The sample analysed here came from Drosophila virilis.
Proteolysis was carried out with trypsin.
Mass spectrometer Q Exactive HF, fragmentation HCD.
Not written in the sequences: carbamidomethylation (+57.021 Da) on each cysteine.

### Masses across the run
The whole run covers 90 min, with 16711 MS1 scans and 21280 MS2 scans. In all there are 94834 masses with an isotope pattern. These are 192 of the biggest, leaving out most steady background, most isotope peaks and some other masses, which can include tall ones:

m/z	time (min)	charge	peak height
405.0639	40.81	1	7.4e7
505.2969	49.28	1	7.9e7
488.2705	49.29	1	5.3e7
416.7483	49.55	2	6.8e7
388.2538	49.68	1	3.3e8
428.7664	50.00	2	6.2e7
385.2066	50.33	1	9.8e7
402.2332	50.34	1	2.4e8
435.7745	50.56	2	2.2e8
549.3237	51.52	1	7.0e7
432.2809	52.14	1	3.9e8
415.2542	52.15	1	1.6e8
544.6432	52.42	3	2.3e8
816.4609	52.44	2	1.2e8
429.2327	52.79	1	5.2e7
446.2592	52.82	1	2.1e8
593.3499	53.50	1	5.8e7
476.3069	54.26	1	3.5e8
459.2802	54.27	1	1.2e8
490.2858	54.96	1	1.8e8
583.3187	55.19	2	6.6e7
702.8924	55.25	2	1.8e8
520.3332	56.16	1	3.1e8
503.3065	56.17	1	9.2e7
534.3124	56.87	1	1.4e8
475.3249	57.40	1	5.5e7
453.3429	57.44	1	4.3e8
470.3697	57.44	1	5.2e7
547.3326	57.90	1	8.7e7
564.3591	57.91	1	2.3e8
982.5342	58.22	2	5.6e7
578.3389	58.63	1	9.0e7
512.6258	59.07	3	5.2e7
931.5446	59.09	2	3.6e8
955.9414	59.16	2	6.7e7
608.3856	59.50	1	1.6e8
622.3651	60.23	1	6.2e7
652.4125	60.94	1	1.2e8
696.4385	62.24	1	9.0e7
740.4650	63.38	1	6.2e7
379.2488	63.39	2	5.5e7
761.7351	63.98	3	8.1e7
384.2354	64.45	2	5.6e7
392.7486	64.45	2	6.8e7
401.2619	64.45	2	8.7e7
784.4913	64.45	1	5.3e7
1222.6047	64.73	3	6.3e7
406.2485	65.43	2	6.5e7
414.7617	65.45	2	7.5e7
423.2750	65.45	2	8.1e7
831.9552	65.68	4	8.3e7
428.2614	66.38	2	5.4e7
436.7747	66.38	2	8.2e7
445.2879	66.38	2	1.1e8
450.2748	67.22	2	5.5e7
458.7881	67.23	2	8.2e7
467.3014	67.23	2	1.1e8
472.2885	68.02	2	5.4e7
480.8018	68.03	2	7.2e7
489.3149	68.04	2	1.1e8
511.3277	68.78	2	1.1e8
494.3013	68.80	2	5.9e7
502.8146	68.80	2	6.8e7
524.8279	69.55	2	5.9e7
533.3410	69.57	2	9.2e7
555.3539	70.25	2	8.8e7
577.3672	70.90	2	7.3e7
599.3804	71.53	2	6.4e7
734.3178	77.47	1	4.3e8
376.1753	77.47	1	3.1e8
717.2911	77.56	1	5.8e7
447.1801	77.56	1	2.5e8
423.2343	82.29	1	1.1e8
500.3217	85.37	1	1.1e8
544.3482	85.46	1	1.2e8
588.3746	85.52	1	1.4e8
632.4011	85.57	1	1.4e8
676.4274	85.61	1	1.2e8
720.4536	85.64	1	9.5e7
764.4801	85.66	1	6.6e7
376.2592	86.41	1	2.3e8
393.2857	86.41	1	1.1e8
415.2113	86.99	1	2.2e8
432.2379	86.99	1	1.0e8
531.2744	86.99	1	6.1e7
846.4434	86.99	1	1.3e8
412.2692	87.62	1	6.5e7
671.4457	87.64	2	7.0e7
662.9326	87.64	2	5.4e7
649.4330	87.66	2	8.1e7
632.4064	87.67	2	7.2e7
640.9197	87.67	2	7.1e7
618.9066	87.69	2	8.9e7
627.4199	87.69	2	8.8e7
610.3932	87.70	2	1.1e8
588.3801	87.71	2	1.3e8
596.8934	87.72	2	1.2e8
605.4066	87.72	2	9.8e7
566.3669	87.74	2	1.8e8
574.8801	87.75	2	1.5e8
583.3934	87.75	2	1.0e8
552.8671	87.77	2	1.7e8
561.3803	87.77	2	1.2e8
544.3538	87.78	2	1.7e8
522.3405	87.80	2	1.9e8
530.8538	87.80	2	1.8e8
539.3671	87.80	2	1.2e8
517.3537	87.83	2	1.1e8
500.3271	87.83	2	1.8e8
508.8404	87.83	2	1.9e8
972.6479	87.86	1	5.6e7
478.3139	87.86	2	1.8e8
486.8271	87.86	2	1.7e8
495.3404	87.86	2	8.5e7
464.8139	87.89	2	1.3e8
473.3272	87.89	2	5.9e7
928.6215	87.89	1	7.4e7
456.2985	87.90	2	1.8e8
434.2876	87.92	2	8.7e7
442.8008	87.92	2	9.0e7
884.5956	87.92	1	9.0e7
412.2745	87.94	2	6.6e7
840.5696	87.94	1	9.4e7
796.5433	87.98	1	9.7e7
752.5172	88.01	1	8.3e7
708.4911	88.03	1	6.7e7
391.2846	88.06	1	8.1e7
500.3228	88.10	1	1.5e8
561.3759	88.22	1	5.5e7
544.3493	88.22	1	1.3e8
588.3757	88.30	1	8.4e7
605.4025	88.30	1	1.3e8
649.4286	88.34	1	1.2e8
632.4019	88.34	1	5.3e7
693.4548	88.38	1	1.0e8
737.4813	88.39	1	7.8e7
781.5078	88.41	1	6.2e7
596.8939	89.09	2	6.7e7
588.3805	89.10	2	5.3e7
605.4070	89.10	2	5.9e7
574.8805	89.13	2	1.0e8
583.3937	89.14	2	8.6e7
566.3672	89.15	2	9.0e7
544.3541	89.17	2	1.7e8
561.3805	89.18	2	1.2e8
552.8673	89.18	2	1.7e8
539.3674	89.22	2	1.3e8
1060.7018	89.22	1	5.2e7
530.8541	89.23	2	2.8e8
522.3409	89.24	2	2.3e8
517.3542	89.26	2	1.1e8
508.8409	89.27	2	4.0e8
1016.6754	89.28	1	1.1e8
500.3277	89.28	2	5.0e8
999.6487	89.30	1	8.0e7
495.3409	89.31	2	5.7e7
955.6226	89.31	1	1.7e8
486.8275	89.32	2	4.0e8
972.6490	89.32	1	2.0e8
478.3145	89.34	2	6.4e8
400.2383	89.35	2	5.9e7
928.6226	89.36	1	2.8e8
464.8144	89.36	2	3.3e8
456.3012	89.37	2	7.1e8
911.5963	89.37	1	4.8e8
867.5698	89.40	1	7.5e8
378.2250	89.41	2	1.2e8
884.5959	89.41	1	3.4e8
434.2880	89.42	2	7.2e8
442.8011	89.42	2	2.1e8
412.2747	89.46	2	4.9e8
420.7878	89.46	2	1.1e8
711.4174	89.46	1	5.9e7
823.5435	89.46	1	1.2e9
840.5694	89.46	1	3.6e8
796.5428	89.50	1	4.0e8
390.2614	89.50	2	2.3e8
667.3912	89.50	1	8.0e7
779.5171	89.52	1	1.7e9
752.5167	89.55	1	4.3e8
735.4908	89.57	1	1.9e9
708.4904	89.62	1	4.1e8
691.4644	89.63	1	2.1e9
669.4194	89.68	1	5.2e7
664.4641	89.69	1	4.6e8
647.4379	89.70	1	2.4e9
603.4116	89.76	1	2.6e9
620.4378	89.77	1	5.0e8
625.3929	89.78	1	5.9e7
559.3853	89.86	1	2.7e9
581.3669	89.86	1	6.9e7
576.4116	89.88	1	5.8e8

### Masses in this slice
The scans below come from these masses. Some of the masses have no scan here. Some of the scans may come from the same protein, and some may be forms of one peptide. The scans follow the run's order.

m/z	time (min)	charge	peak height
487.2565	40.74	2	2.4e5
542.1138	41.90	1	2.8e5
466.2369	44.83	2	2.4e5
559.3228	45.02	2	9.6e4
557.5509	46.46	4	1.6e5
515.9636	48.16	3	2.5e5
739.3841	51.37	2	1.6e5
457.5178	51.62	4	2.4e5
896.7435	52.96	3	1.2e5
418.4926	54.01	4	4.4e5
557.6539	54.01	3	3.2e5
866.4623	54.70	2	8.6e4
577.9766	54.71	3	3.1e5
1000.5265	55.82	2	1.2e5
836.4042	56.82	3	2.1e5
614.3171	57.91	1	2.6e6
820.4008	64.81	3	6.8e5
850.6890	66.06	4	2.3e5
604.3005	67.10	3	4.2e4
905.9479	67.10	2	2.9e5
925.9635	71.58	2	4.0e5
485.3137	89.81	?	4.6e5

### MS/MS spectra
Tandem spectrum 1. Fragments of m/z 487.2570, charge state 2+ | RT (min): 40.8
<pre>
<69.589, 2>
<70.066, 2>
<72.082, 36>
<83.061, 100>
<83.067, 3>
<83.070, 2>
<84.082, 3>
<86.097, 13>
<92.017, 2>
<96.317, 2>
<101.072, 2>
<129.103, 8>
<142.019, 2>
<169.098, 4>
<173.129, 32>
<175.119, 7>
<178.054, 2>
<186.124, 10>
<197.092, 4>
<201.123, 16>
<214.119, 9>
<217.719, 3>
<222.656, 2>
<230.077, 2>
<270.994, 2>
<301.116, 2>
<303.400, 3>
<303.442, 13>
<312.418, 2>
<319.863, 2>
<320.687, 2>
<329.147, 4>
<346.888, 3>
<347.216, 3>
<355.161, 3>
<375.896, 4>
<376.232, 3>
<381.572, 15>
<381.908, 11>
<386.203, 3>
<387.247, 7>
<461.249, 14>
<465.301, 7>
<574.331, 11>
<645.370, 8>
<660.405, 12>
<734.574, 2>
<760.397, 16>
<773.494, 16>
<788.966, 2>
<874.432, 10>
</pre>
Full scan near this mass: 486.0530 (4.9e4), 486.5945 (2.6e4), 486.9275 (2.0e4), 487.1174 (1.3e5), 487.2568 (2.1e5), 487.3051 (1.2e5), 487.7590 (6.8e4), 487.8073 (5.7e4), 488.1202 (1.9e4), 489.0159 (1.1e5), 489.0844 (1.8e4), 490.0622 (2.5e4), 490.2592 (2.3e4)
Fragment assignments:
mz,ion
175.12,y1
461.25,y4
574.33,y5
645.37,y6
760.40,y7
874.43,y8
214.12,b2
329.15,b3
197.09,b2-NH3
186.12,a2
301.12,internal-NDA
72.08,Imm-V
86.10,Imm-L/I
What it could be:
- VNDALNATR	confident, 99%
From: a variant or close relative of Heat shock protein 60 (Dvir\GJ15640, B4MAL6)

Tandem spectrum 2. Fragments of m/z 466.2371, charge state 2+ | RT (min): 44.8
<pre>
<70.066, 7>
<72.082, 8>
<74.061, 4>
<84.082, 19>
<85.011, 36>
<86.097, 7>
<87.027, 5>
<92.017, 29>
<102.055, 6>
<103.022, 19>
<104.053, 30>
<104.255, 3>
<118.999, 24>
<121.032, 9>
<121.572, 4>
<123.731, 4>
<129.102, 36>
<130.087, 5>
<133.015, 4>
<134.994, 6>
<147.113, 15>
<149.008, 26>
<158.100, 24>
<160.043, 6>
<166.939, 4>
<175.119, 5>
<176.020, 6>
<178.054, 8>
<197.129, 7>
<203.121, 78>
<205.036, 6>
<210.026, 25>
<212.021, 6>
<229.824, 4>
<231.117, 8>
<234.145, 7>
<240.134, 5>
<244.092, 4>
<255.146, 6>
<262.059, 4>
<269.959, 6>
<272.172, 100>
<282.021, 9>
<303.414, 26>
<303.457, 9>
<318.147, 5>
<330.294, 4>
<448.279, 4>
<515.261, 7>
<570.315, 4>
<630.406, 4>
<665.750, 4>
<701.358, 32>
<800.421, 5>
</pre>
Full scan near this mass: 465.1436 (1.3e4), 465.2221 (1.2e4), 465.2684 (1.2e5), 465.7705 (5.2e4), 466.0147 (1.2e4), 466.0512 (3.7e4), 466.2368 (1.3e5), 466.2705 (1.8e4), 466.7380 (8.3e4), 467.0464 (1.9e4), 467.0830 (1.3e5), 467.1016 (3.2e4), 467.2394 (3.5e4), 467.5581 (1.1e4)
Fragment assignments:
mz,ion
175.12,y1
272.17,y2
515.26,y4
701.36,y6
800.42,y7
231.12,b2
318.15,b3
255.15,y2-NH3
203.12,a2
70.07,Imm-P
72.08,Imm-V
104.05,Imm-M
What it could be:
- MVSVQDPR	confident, 98%
From: RNA helicase (Dvir\GJ23450, B4LXH9)

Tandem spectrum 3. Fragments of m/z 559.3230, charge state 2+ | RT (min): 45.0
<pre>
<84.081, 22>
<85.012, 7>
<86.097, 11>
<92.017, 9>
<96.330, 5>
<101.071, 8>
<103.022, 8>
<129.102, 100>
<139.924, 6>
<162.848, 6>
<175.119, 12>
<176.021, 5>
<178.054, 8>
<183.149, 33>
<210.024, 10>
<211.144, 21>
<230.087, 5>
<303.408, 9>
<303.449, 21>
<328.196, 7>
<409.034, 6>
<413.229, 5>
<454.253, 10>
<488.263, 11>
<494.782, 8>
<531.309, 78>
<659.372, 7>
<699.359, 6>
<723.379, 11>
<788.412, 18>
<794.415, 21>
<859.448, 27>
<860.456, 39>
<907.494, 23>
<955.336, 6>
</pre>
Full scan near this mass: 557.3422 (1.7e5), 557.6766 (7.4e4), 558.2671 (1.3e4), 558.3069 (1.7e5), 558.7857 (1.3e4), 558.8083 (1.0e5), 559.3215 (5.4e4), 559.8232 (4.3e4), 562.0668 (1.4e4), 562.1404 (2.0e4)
Fragment assignments:
mz,ion
175.12,y1
723.38,y5
794.42,y6
907.49,y7
454.25,y7^2+
211.14,b2
183.15,a2
84.08,Imm-K-NH3
86.10,Imm-L/I
101.07,Imm-Q
What it could be:
- PILAYKEQR	leaning, 80%
- something else	doubtful, 20%
From: diacylglycerol cholinephosphotransferase (Dvir\GJ19680, A0A0Q9WLT1), if the peptide is right

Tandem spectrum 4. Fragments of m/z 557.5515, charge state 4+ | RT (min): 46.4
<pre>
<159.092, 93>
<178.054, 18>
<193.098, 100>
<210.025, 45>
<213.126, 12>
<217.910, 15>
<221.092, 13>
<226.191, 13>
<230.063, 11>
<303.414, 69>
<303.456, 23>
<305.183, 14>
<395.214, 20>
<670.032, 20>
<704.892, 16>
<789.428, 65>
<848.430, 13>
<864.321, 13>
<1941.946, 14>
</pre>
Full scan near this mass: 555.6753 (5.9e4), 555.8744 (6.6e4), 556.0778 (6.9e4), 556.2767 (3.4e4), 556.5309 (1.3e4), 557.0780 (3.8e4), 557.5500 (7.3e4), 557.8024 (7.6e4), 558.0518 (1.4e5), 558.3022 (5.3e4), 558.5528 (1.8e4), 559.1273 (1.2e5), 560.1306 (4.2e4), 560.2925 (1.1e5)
Fragment assignments:
mz,ion
305.18,y3
789.43,y7
395.21,y7^2+
704.89,y13^2+
221.09,b2
848.43,b15^2+
193.10,a2
159.09,Imm-W
What it could be:
- GYWGNKIGKPHTVPCKVTGK	fairly confident, 90%
From: Small ribosomal subunit protein uS5 (Dvir\GJ21626, B4LRC7)

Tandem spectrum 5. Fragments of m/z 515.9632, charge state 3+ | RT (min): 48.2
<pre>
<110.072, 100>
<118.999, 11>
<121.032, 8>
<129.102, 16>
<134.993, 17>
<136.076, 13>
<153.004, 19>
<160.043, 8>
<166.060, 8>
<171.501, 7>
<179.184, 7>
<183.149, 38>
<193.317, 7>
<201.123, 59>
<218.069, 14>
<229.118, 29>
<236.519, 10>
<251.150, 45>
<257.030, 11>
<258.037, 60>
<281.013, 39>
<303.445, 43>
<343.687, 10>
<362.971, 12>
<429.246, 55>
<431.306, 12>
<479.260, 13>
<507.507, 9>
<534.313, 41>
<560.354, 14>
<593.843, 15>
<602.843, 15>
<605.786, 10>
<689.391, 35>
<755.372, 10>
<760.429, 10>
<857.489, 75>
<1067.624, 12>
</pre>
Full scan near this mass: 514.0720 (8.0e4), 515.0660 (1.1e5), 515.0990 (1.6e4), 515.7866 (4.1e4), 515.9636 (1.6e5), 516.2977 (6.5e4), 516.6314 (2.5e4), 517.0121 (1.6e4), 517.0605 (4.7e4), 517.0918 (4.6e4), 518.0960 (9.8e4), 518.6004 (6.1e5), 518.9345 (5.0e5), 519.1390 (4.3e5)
Fragment assignments:
mz,ion
431.31,y3
560.35,y4
760.43,y6
1067.62,y9
534.31,y9^2+
602.84,y10^2+
229.12,b2
479.26,b4
689.39,b6
857.49,b8
429.25,b8^2+
129.10,y1-H2O
593.84,y10-H2O^2+
201.12,a2
251.15,internal-LH
110.07,Imm-H
What it could be:
- DLLHPLPAEEKRK	confident, 99%
From: 40S ribosomal protein S27 (Dvir\GJ24684, B4M0L3)

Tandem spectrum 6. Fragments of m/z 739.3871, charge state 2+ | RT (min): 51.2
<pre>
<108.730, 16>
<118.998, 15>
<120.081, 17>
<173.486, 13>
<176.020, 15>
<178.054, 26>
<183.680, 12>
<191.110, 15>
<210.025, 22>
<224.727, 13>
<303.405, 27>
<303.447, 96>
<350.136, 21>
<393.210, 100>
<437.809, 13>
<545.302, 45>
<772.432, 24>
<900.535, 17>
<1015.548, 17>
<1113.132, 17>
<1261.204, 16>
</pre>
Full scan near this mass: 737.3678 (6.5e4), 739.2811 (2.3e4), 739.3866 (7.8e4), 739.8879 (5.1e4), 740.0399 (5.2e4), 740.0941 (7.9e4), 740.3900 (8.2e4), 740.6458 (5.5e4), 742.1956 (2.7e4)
Fragment assignments:
mz,ion
545.30,y5
772.43,y7
900.54,y8
1015.55,y9
350.14,b3
120.08,Imm-F
What it could be:
- FSDIDKNLPVSSR	fairly confident, 90%
From: Uncharacterized protein (Dvir\GJ21068, B4LN73)

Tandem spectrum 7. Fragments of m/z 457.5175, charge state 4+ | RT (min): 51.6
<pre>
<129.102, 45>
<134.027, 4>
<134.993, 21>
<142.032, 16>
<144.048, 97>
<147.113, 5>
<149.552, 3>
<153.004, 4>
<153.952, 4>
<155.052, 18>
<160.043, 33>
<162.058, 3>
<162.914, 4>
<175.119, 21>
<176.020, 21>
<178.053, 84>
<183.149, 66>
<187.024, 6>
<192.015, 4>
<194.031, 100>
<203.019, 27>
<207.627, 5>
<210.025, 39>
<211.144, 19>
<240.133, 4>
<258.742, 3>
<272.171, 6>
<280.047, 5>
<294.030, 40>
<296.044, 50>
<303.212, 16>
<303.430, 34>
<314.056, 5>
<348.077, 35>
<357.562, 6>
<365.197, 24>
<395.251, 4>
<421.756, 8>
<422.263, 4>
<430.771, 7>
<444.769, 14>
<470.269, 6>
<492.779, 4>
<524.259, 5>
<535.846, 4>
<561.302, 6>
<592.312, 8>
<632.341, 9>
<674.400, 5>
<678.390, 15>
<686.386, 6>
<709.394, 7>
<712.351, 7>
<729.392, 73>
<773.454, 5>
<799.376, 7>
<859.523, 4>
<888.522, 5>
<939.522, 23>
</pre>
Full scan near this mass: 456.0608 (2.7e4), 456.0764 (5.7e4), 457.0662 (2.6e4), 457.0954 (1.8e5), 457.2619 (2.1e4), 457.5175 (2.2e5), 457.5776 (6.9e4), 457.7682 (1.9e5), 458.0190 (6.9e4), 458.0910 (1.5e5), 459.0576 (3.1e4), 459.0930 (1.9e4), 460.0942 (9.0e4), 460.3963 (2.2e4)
Fragment assignments:
mz,ion
175.12,y1
303.21,y2
561.30,y4
632.34,y5
729.39,y6
365.20,y6^2+
939.52,y8
470.27,y8^2+
709.39,y12^2+
773.45,y13^2+
211.14,b2
888.52,b8
444.77,b8^2+
207.63,y3-H2O^2+
712.35,y6-NH3
183.15,a2
What it could be:
- PLAKDLLHPLPAEEKR	confident, 99%
From: 40S ribosomal protein S27 (Dvir\GJ24684, B4M0L3)

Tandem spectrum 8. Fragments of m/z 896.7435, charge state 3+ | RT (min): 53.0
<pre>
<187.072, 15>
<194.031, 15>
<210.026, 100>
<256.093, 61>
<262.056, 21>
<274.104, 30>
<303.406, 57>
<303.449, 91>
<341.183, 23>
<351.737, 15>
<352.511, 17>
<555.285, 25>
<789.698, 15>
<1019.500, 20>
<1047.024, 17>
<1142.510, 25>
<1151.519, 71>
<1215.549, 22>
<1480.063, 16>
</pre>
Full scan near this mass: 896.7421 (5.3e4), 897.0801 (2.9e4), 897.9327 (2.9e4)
Fragment assignments:
mz,ion
555.29,y5
1215.55,y11
187.07,b2
274.10,b3
1142.51,y21-NH3^2+
256.09,b3-H2O
What it could be:
- EGSIPETAQNNSLMTEDESVHEAAK with an M+1 precursor	doubtful, 35%
- EGSIPETAQNN[Deamidated]SLMTEDESVHEAAK	doubtful, 10%
- EGSIPETAQN[Deamidated]NSLMTEDESVHEAAK	doubtful, 10%
- something else	tentative, 45%
From: Uncharacterized protein (Dvir\GJ21068, B4LN73), if the peptide is right

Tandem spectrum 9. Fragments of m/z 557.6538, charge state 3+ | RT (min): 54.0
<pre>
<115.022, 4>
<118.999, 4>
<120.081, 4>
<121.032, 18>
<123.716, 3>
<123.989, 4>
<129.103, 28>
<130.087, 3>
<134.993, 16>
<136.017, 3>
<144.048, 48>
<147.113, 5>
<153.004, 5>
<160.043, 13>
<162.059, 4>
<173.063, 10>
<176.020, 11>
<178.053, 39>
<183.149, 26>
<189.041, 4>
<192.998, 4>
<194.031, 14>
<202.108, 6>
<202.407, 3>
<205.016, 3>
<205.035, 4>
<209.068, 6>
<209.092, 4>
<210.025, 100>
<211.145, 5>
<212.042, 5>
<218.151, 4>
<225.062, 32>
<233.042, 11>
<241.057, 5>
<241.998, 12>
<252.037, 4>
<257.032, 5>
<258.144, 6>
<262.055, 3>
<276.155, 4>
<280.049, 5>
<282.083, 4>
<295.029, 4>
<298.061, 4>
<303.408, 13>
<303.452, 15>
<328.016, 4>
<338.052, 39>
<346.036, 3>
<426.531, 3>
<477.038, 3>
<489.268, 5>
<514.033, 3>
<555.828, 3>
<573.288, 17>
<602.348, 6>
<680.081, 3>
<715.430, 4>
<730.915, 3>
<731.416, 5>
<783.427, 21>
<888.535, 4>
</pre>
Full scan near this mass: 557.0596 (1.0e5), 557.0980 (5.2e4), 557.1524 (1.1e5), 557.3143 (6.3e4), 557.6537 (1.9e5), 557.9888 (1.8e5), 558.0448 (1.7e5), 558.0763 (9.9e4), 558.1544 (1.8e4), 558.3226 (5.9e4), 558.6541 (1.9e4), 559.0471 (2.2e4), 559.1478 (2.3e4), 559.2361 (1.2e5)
Against scan 7, the neutral mass is about 156.10 Da lighter. Shared peaks include scan 7's b2 and b8. Moved by the same mass: that scan's y2 to 147.11 (y1 here), y6 to 573.29 (y5 here), y8 to 783.43 (y7 here).
Fragment assignments:
mz,ion
147.11,y1
276.16,y2
573.29,y5
783.43,y7
730.92,y13^2+
211.15,b2
888.54,b8
129.10,y1-H2O
130.09,y1-NH3
258.14,y2-H2O
183.15,a2
731.42,y13^2+ 13C
What it could be:
- PLAKDLLHPLPAEEK	fairly confident, 90%
From: 40S ribosomal protein S27 (Dvir\GJ24684, B4M0L3)

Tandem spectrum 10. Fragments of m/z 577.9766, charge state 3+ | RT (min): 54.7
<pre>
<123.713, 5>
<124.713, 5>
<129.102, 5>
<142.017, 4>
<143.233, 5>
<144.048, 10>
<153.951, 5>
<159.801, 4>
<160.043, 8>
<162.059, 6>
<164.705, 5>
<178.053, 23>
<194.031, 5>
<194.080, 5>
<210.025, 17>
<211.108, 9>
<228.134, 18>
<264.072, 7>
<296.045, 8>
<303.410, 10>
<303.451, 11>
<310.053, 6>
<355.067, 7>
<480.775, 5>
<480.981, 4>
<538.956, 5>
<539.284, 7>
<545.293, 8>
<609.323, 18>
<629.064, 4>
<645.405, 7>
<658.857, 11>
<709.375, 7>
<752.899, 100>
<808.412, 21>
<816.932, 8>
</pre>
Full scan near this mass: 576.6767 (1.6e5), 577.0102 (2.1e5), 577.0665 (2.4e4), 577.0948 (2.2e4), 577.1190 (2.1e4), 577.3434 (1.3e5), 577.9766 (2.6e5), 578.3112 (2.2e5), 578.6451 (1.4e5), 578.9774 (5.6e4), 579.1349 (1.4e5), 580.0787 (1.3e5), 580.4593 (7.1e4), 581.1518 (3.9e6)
Fragment assignments:
mz,ion
480.78,y8^2+
545.29,y9^2+
609.32,y10^2+
658.86,y11^2+
709.38,y12^2+
752.90,y13^2+
816.93,y14^2+
228.13,b2
808.41,y14-NH3^2+
211.11,b2-NH3
What it could be:
- VQSTVQELFGRQPSR	confident, 99%
From: Heat shock 70 kDa protein cognate 5 (Dvir\GJ19961, B4LMH0)

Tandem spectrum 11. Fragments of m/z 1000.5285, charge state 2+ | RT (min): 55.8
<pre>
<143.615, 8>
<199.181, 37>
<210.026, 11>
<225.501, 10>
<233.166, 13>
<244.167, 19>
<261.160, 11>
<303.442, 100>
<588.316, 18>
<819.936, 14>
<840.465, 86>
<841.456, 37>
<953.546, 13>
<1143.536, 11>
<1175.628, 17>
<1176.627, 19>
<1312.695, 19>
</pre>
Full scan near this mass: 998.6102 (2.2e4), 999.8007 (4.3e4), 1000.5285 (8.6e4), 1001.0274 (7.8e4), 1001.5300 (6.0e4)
Fragment assignments:
mz,ion
244.17,y2
840.47,y8
953.55,y9
1312.70,y13
819.94,y16^2+
261.16,b2
233.17,a2
What it could be:
- FLTPTQSSNALPVNSAQPK	fairly confident, 90%
From: Uncharacterized protein (Dvir\GJ21068, B4LN73)

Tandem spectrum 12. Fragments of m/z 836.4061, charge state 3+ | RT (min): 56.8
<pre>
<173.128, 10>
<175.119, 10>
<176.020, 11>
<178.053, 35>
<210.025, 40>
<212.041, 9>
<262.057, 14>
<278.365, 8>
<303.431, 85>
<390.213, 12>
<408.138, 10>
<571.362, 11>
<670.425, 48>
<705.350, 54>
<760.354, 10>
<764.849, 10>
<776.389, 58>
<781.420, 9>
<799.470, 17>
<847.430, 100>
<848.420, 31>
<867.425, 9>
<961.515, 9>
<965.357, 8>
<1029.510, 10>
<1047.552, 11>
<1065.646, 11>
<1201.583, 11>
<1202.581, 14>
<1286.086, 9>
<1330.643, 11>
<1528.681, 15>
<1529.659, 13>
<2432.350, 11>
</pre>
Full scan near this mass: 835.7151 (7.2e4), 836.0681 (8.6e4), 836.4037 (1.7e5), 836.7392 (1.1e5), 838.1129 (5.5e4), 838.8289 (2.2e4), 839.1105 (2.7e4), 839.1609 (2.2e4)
Fragment assignments:
mz,ion
175.12,y1
390.21,y3
705.35,y6
776.39,y7
847.43,y8
1047.55,y10
571.36,b5
670.43,b6
799.47,b7
1029.51,b9
1201.58,b11
1528.68,b14-H2O
1529.66,b14-NH3
764.85,b14-H2O^2+
1202.58,b11 13C
What it could be:
- RLTSLVEDDGDEESIAASEVSQR with an M+1 precursor	confident, 99%
From: Uncharacterized protein (Dvir\GJ21068, B4LN73)

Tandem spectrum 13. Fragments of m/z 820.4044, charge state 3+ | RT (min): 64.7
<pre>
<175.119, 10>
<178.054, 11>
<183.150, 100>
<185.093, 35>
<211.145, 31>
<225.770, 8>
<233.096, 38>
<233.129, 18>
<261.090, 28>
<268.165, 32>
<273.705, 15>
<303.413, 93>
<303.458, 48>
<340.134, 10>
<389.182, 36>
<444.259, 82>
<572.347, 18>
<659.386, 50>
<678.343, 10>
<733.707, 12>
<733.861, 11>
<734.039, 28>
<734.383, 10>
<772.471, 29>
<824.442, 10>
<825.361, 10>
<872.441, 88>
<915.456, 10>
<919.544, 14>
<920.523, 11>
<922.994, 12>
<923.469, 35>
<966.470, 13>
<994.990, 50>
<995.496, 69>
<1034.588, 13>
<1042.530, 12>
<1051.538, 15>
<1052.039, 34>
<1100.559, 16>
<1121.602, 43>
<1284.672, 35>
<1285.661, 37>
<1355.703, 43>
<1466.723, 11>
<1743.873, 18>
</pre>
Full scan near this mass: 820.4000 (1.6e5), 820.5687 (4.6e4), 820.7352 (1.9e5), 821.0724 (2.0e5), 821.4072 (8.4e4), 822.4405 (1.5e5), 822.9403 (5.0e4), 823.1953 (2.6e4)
Fragment assignments:
mz,ion
175.12,y1
444.26,y4
572.35,y5
659.39,y6
772.47,y7
919.54,y8
1121.60,y10
1284.67,y11
1355.70,y12
678.34,y12^2+
1743.87,y15
872.44,y15^2+
966.47,y17^2+
994.99,y18^2+
1051.54,y19^2+
733.71,y20^3+
261.09,b2
1466.72,y13-NH3
733.86,y13-NH3^2+
1042.53,y19-H2O^2+
340.13,b3-H2O
233.10,a2
183.15,internal-PL-CO
211.15,internal-PL
268.17,internal-PLG
389.18,internal-PYQ
734.04,y20^3+ 13C
995.50,y18^2+ 13C
1052.04,y19^2+ 13C
What it could be:
- EMPLGSTPYQAYSDFLSKPTAR	confident, 99%
From: Small ribosomal subunit protein uS5 (Dvir\GJ21626, B4LRC7)

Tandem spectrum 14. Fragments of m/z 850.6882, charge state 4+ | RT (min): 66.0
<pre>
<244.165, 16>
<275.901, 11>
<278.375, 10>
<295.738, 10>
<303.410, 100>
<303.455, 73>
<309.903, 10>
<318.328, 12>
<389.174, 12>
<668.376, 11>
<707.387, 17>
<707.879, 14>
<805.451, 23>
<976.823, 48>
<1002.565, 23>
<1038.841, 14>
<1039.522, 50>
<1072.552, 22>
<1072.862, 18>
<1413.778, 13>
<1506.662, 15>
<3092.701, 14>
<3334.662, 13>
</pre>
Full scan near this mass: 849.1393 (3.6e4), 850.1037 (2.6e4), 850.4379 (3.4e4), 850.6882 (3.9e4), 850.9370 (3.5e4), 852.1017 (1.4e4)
Fragment assignments:
mz,ion
244.17,y2
1002.57,y9
1413.78,y13
707.39,y13^2+
805.45,y15^2+
976.82,y26^3+
1038.84,y27^3+
What it could be:
- ALVWSLAEERCTGEWPVGPEKPLNIAYSPK with an M+2 precursor	tentative, 60%
- something else	tentative, 40%
From: Uncharacterized protein, isoform B (Dvir\GJ21303, A0A0Q9WE59), if the peptide is right

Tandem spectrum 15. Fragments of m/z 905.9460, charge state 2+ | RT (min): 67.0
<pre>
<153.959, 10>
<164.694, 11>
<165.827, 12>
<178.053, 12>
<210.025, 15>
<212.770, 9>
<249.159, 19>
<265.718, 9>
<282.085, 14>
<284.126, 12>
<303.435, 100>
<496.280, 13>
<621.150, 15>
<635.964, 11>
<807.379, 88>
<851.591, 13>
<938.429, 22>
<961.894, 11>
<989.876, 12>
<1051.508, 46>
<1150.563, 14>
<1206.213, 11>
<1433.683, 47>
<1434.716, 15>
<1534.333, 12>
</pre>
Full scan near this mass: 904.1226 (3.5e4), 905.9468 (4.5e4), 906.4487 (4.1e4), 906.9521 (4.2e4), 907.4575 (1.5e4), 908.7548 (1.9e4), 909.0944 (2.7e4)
Fragment assignments:
mz,ion
807.38,y7
938.43,y8
1051.51,y9
1150.56,y10
1433.68,y13
249.16,a2
What it could be:
- IYTPGEVLMPEAGFMR	fairly confident, 90%
From: Exosome complex component RRP4 (Dvir\GJ20003, B4LLW4)

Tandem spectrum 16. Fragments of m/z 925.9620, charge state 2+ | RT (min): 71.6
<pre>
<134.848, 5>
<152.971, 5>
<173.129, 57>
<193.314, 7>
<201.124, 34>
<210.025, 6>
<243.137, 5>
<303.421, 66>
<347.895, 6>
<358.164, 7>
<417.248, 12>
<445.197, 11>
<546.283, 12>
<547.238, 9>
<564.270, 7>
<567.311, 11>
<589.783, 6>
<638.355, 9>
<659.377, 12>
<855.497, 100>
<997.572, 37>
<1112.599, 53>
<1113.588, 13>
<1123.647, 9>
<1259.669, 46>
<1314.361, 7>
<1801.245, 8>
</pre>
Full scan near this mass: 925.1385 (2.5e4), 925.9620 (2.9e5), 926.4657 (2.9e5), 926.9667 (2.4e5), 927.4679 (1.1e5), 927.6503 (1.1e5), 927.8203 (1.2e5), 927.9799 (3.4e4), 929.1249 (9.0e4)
Fragment assignments:
mz,ion
417.25,y4
659.38,y6
855.50,y8
997.57,y10
1112.60,y11
1259.67,y12
201.12,b2
445.20,b4
173.13,a2
243.14,internal-LE
358.16,internal-LED
638.36,internal-PVLEQA
What it could be:
- SLEDFFDAAPVLEQAAK	confident, 99%
From: RNA helicase (Dvir\GJ23450, B4LXH9)

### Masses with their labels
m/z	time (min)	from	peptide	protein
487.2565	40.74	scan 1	VNDALNATR	a variant or close relative of Heat shock protein 60 (B4MAL6)
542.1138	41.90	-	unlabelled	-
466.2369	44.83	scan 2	MVSVQDPR	RNA helicase (B4LXH9)
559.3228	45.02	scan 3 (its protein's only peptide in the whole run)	PILAYKEQR (uncertain)	diacylglycerol cholinephosphotransferase (A0A0Q9WLT1), if the peptide is right (rests on one peptide)
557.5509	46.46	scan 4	GYWGNKIGKPHTVPCKVTGK	Small ribosomal subunit protein uS5 (B4LRC7)
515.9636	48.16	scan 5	DLLHPLPAEEKRK	40S ribosomal protein S27 (B4M0L3)
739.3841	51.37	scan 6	FSDIDKNLPVSSR	Uncharacterized protein (B4LN73)
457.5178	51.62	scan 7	PLAKDLLHPLPAEEKR	40S ribosomal protein S27 (B4M0L3)
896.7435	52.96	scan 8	EGSIPETAQNNSLMTEDESVHEAAK with an M+1 precursor (only a guess)	Uncharacterized protein (B4LN73), if the peptide is right
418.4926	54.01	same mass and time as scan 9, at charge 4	PLAKDLLHPLPAEEK	40S ribosomal protein S27 (B4M0L3)
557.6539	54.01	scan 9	PLAKDLLHPLPAEEK	40S ribosomal protein S27 (B4M0L3)
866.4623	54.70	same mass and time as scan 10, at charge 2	VQSTVQELFGRQPSR	Heat shock 70 kDa protein cognate 5 (B4LMH0)
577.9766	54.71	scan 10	VQSTVQELFGRQPSR	Heat shock 70 kDa protein cognate 5 (B4LMH0)
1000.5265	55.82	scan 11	FLTPTQSSNALPVNSAQPK	Uncharacterized protein (B4LN73)
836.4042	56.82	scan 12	RLTSLVEDDGDEESIAASEVSQR with an M+1 precursor	Uncharacterized protein (B4LN73)
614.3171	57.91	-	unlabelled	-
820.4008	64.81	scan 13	EMPLGSTPYQAYSDFLSKPTAR	Small ribosomal subunit protein uS5 (B4LRC7)
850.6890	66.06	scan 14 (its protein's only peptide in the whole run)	ALVWSLAEERCTGEWPVGPEKPLNIAYSPK with an M+2 precursor (uncertain)	Uncharacterized protein, isoform B (A0A0Q9WE59), if the peptide is right (rests on one peptide)
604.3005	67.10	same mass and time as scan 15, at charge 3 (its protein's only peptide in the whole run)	IYTPGEVLMPEAGFMR	Exosome complex component RRP4 (B4LLW4) (rests on one peptide)
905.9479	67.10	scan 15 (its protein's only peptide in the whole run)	IYTPGEVLMPEAGFMR	Exosome complex component RRP4 (B4LLW4) (rests on one peptide)
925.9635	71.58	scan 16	SLEDFFDAAPVLEQAAK	RNA helicase (B4LXH9)
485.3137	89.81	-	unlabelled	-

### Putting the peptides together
- Scans 2 and 16: 2 peptides of RNA helicase (Dvir\GJ23450, B4LXH9). These scans cover residues 474-490 and 686-693 of its 829 residues.
- Scans 4 and 13: 2 peptides of Small ribosomal subunit protein uS5 (Dvir\GJ21626, B4LRC7). These scans cover residues 152-171 and 242-263 of its 268 residues.
- Scans 5, 7 and 9: 3 peptides of 40S ribosomal protein S27 (Dvir\GJ24684, B4M0L3). These scans cover residues 2-18 of its 84 residues.
- Scans 6, 11 and 12: 3 peptides of Uncharacterized protein (Dvir\GJ21068, B4LN73). These scans cover residues 70-92, 289-301 and 513-531 of its 780 residues. Scan 8 may belong here too.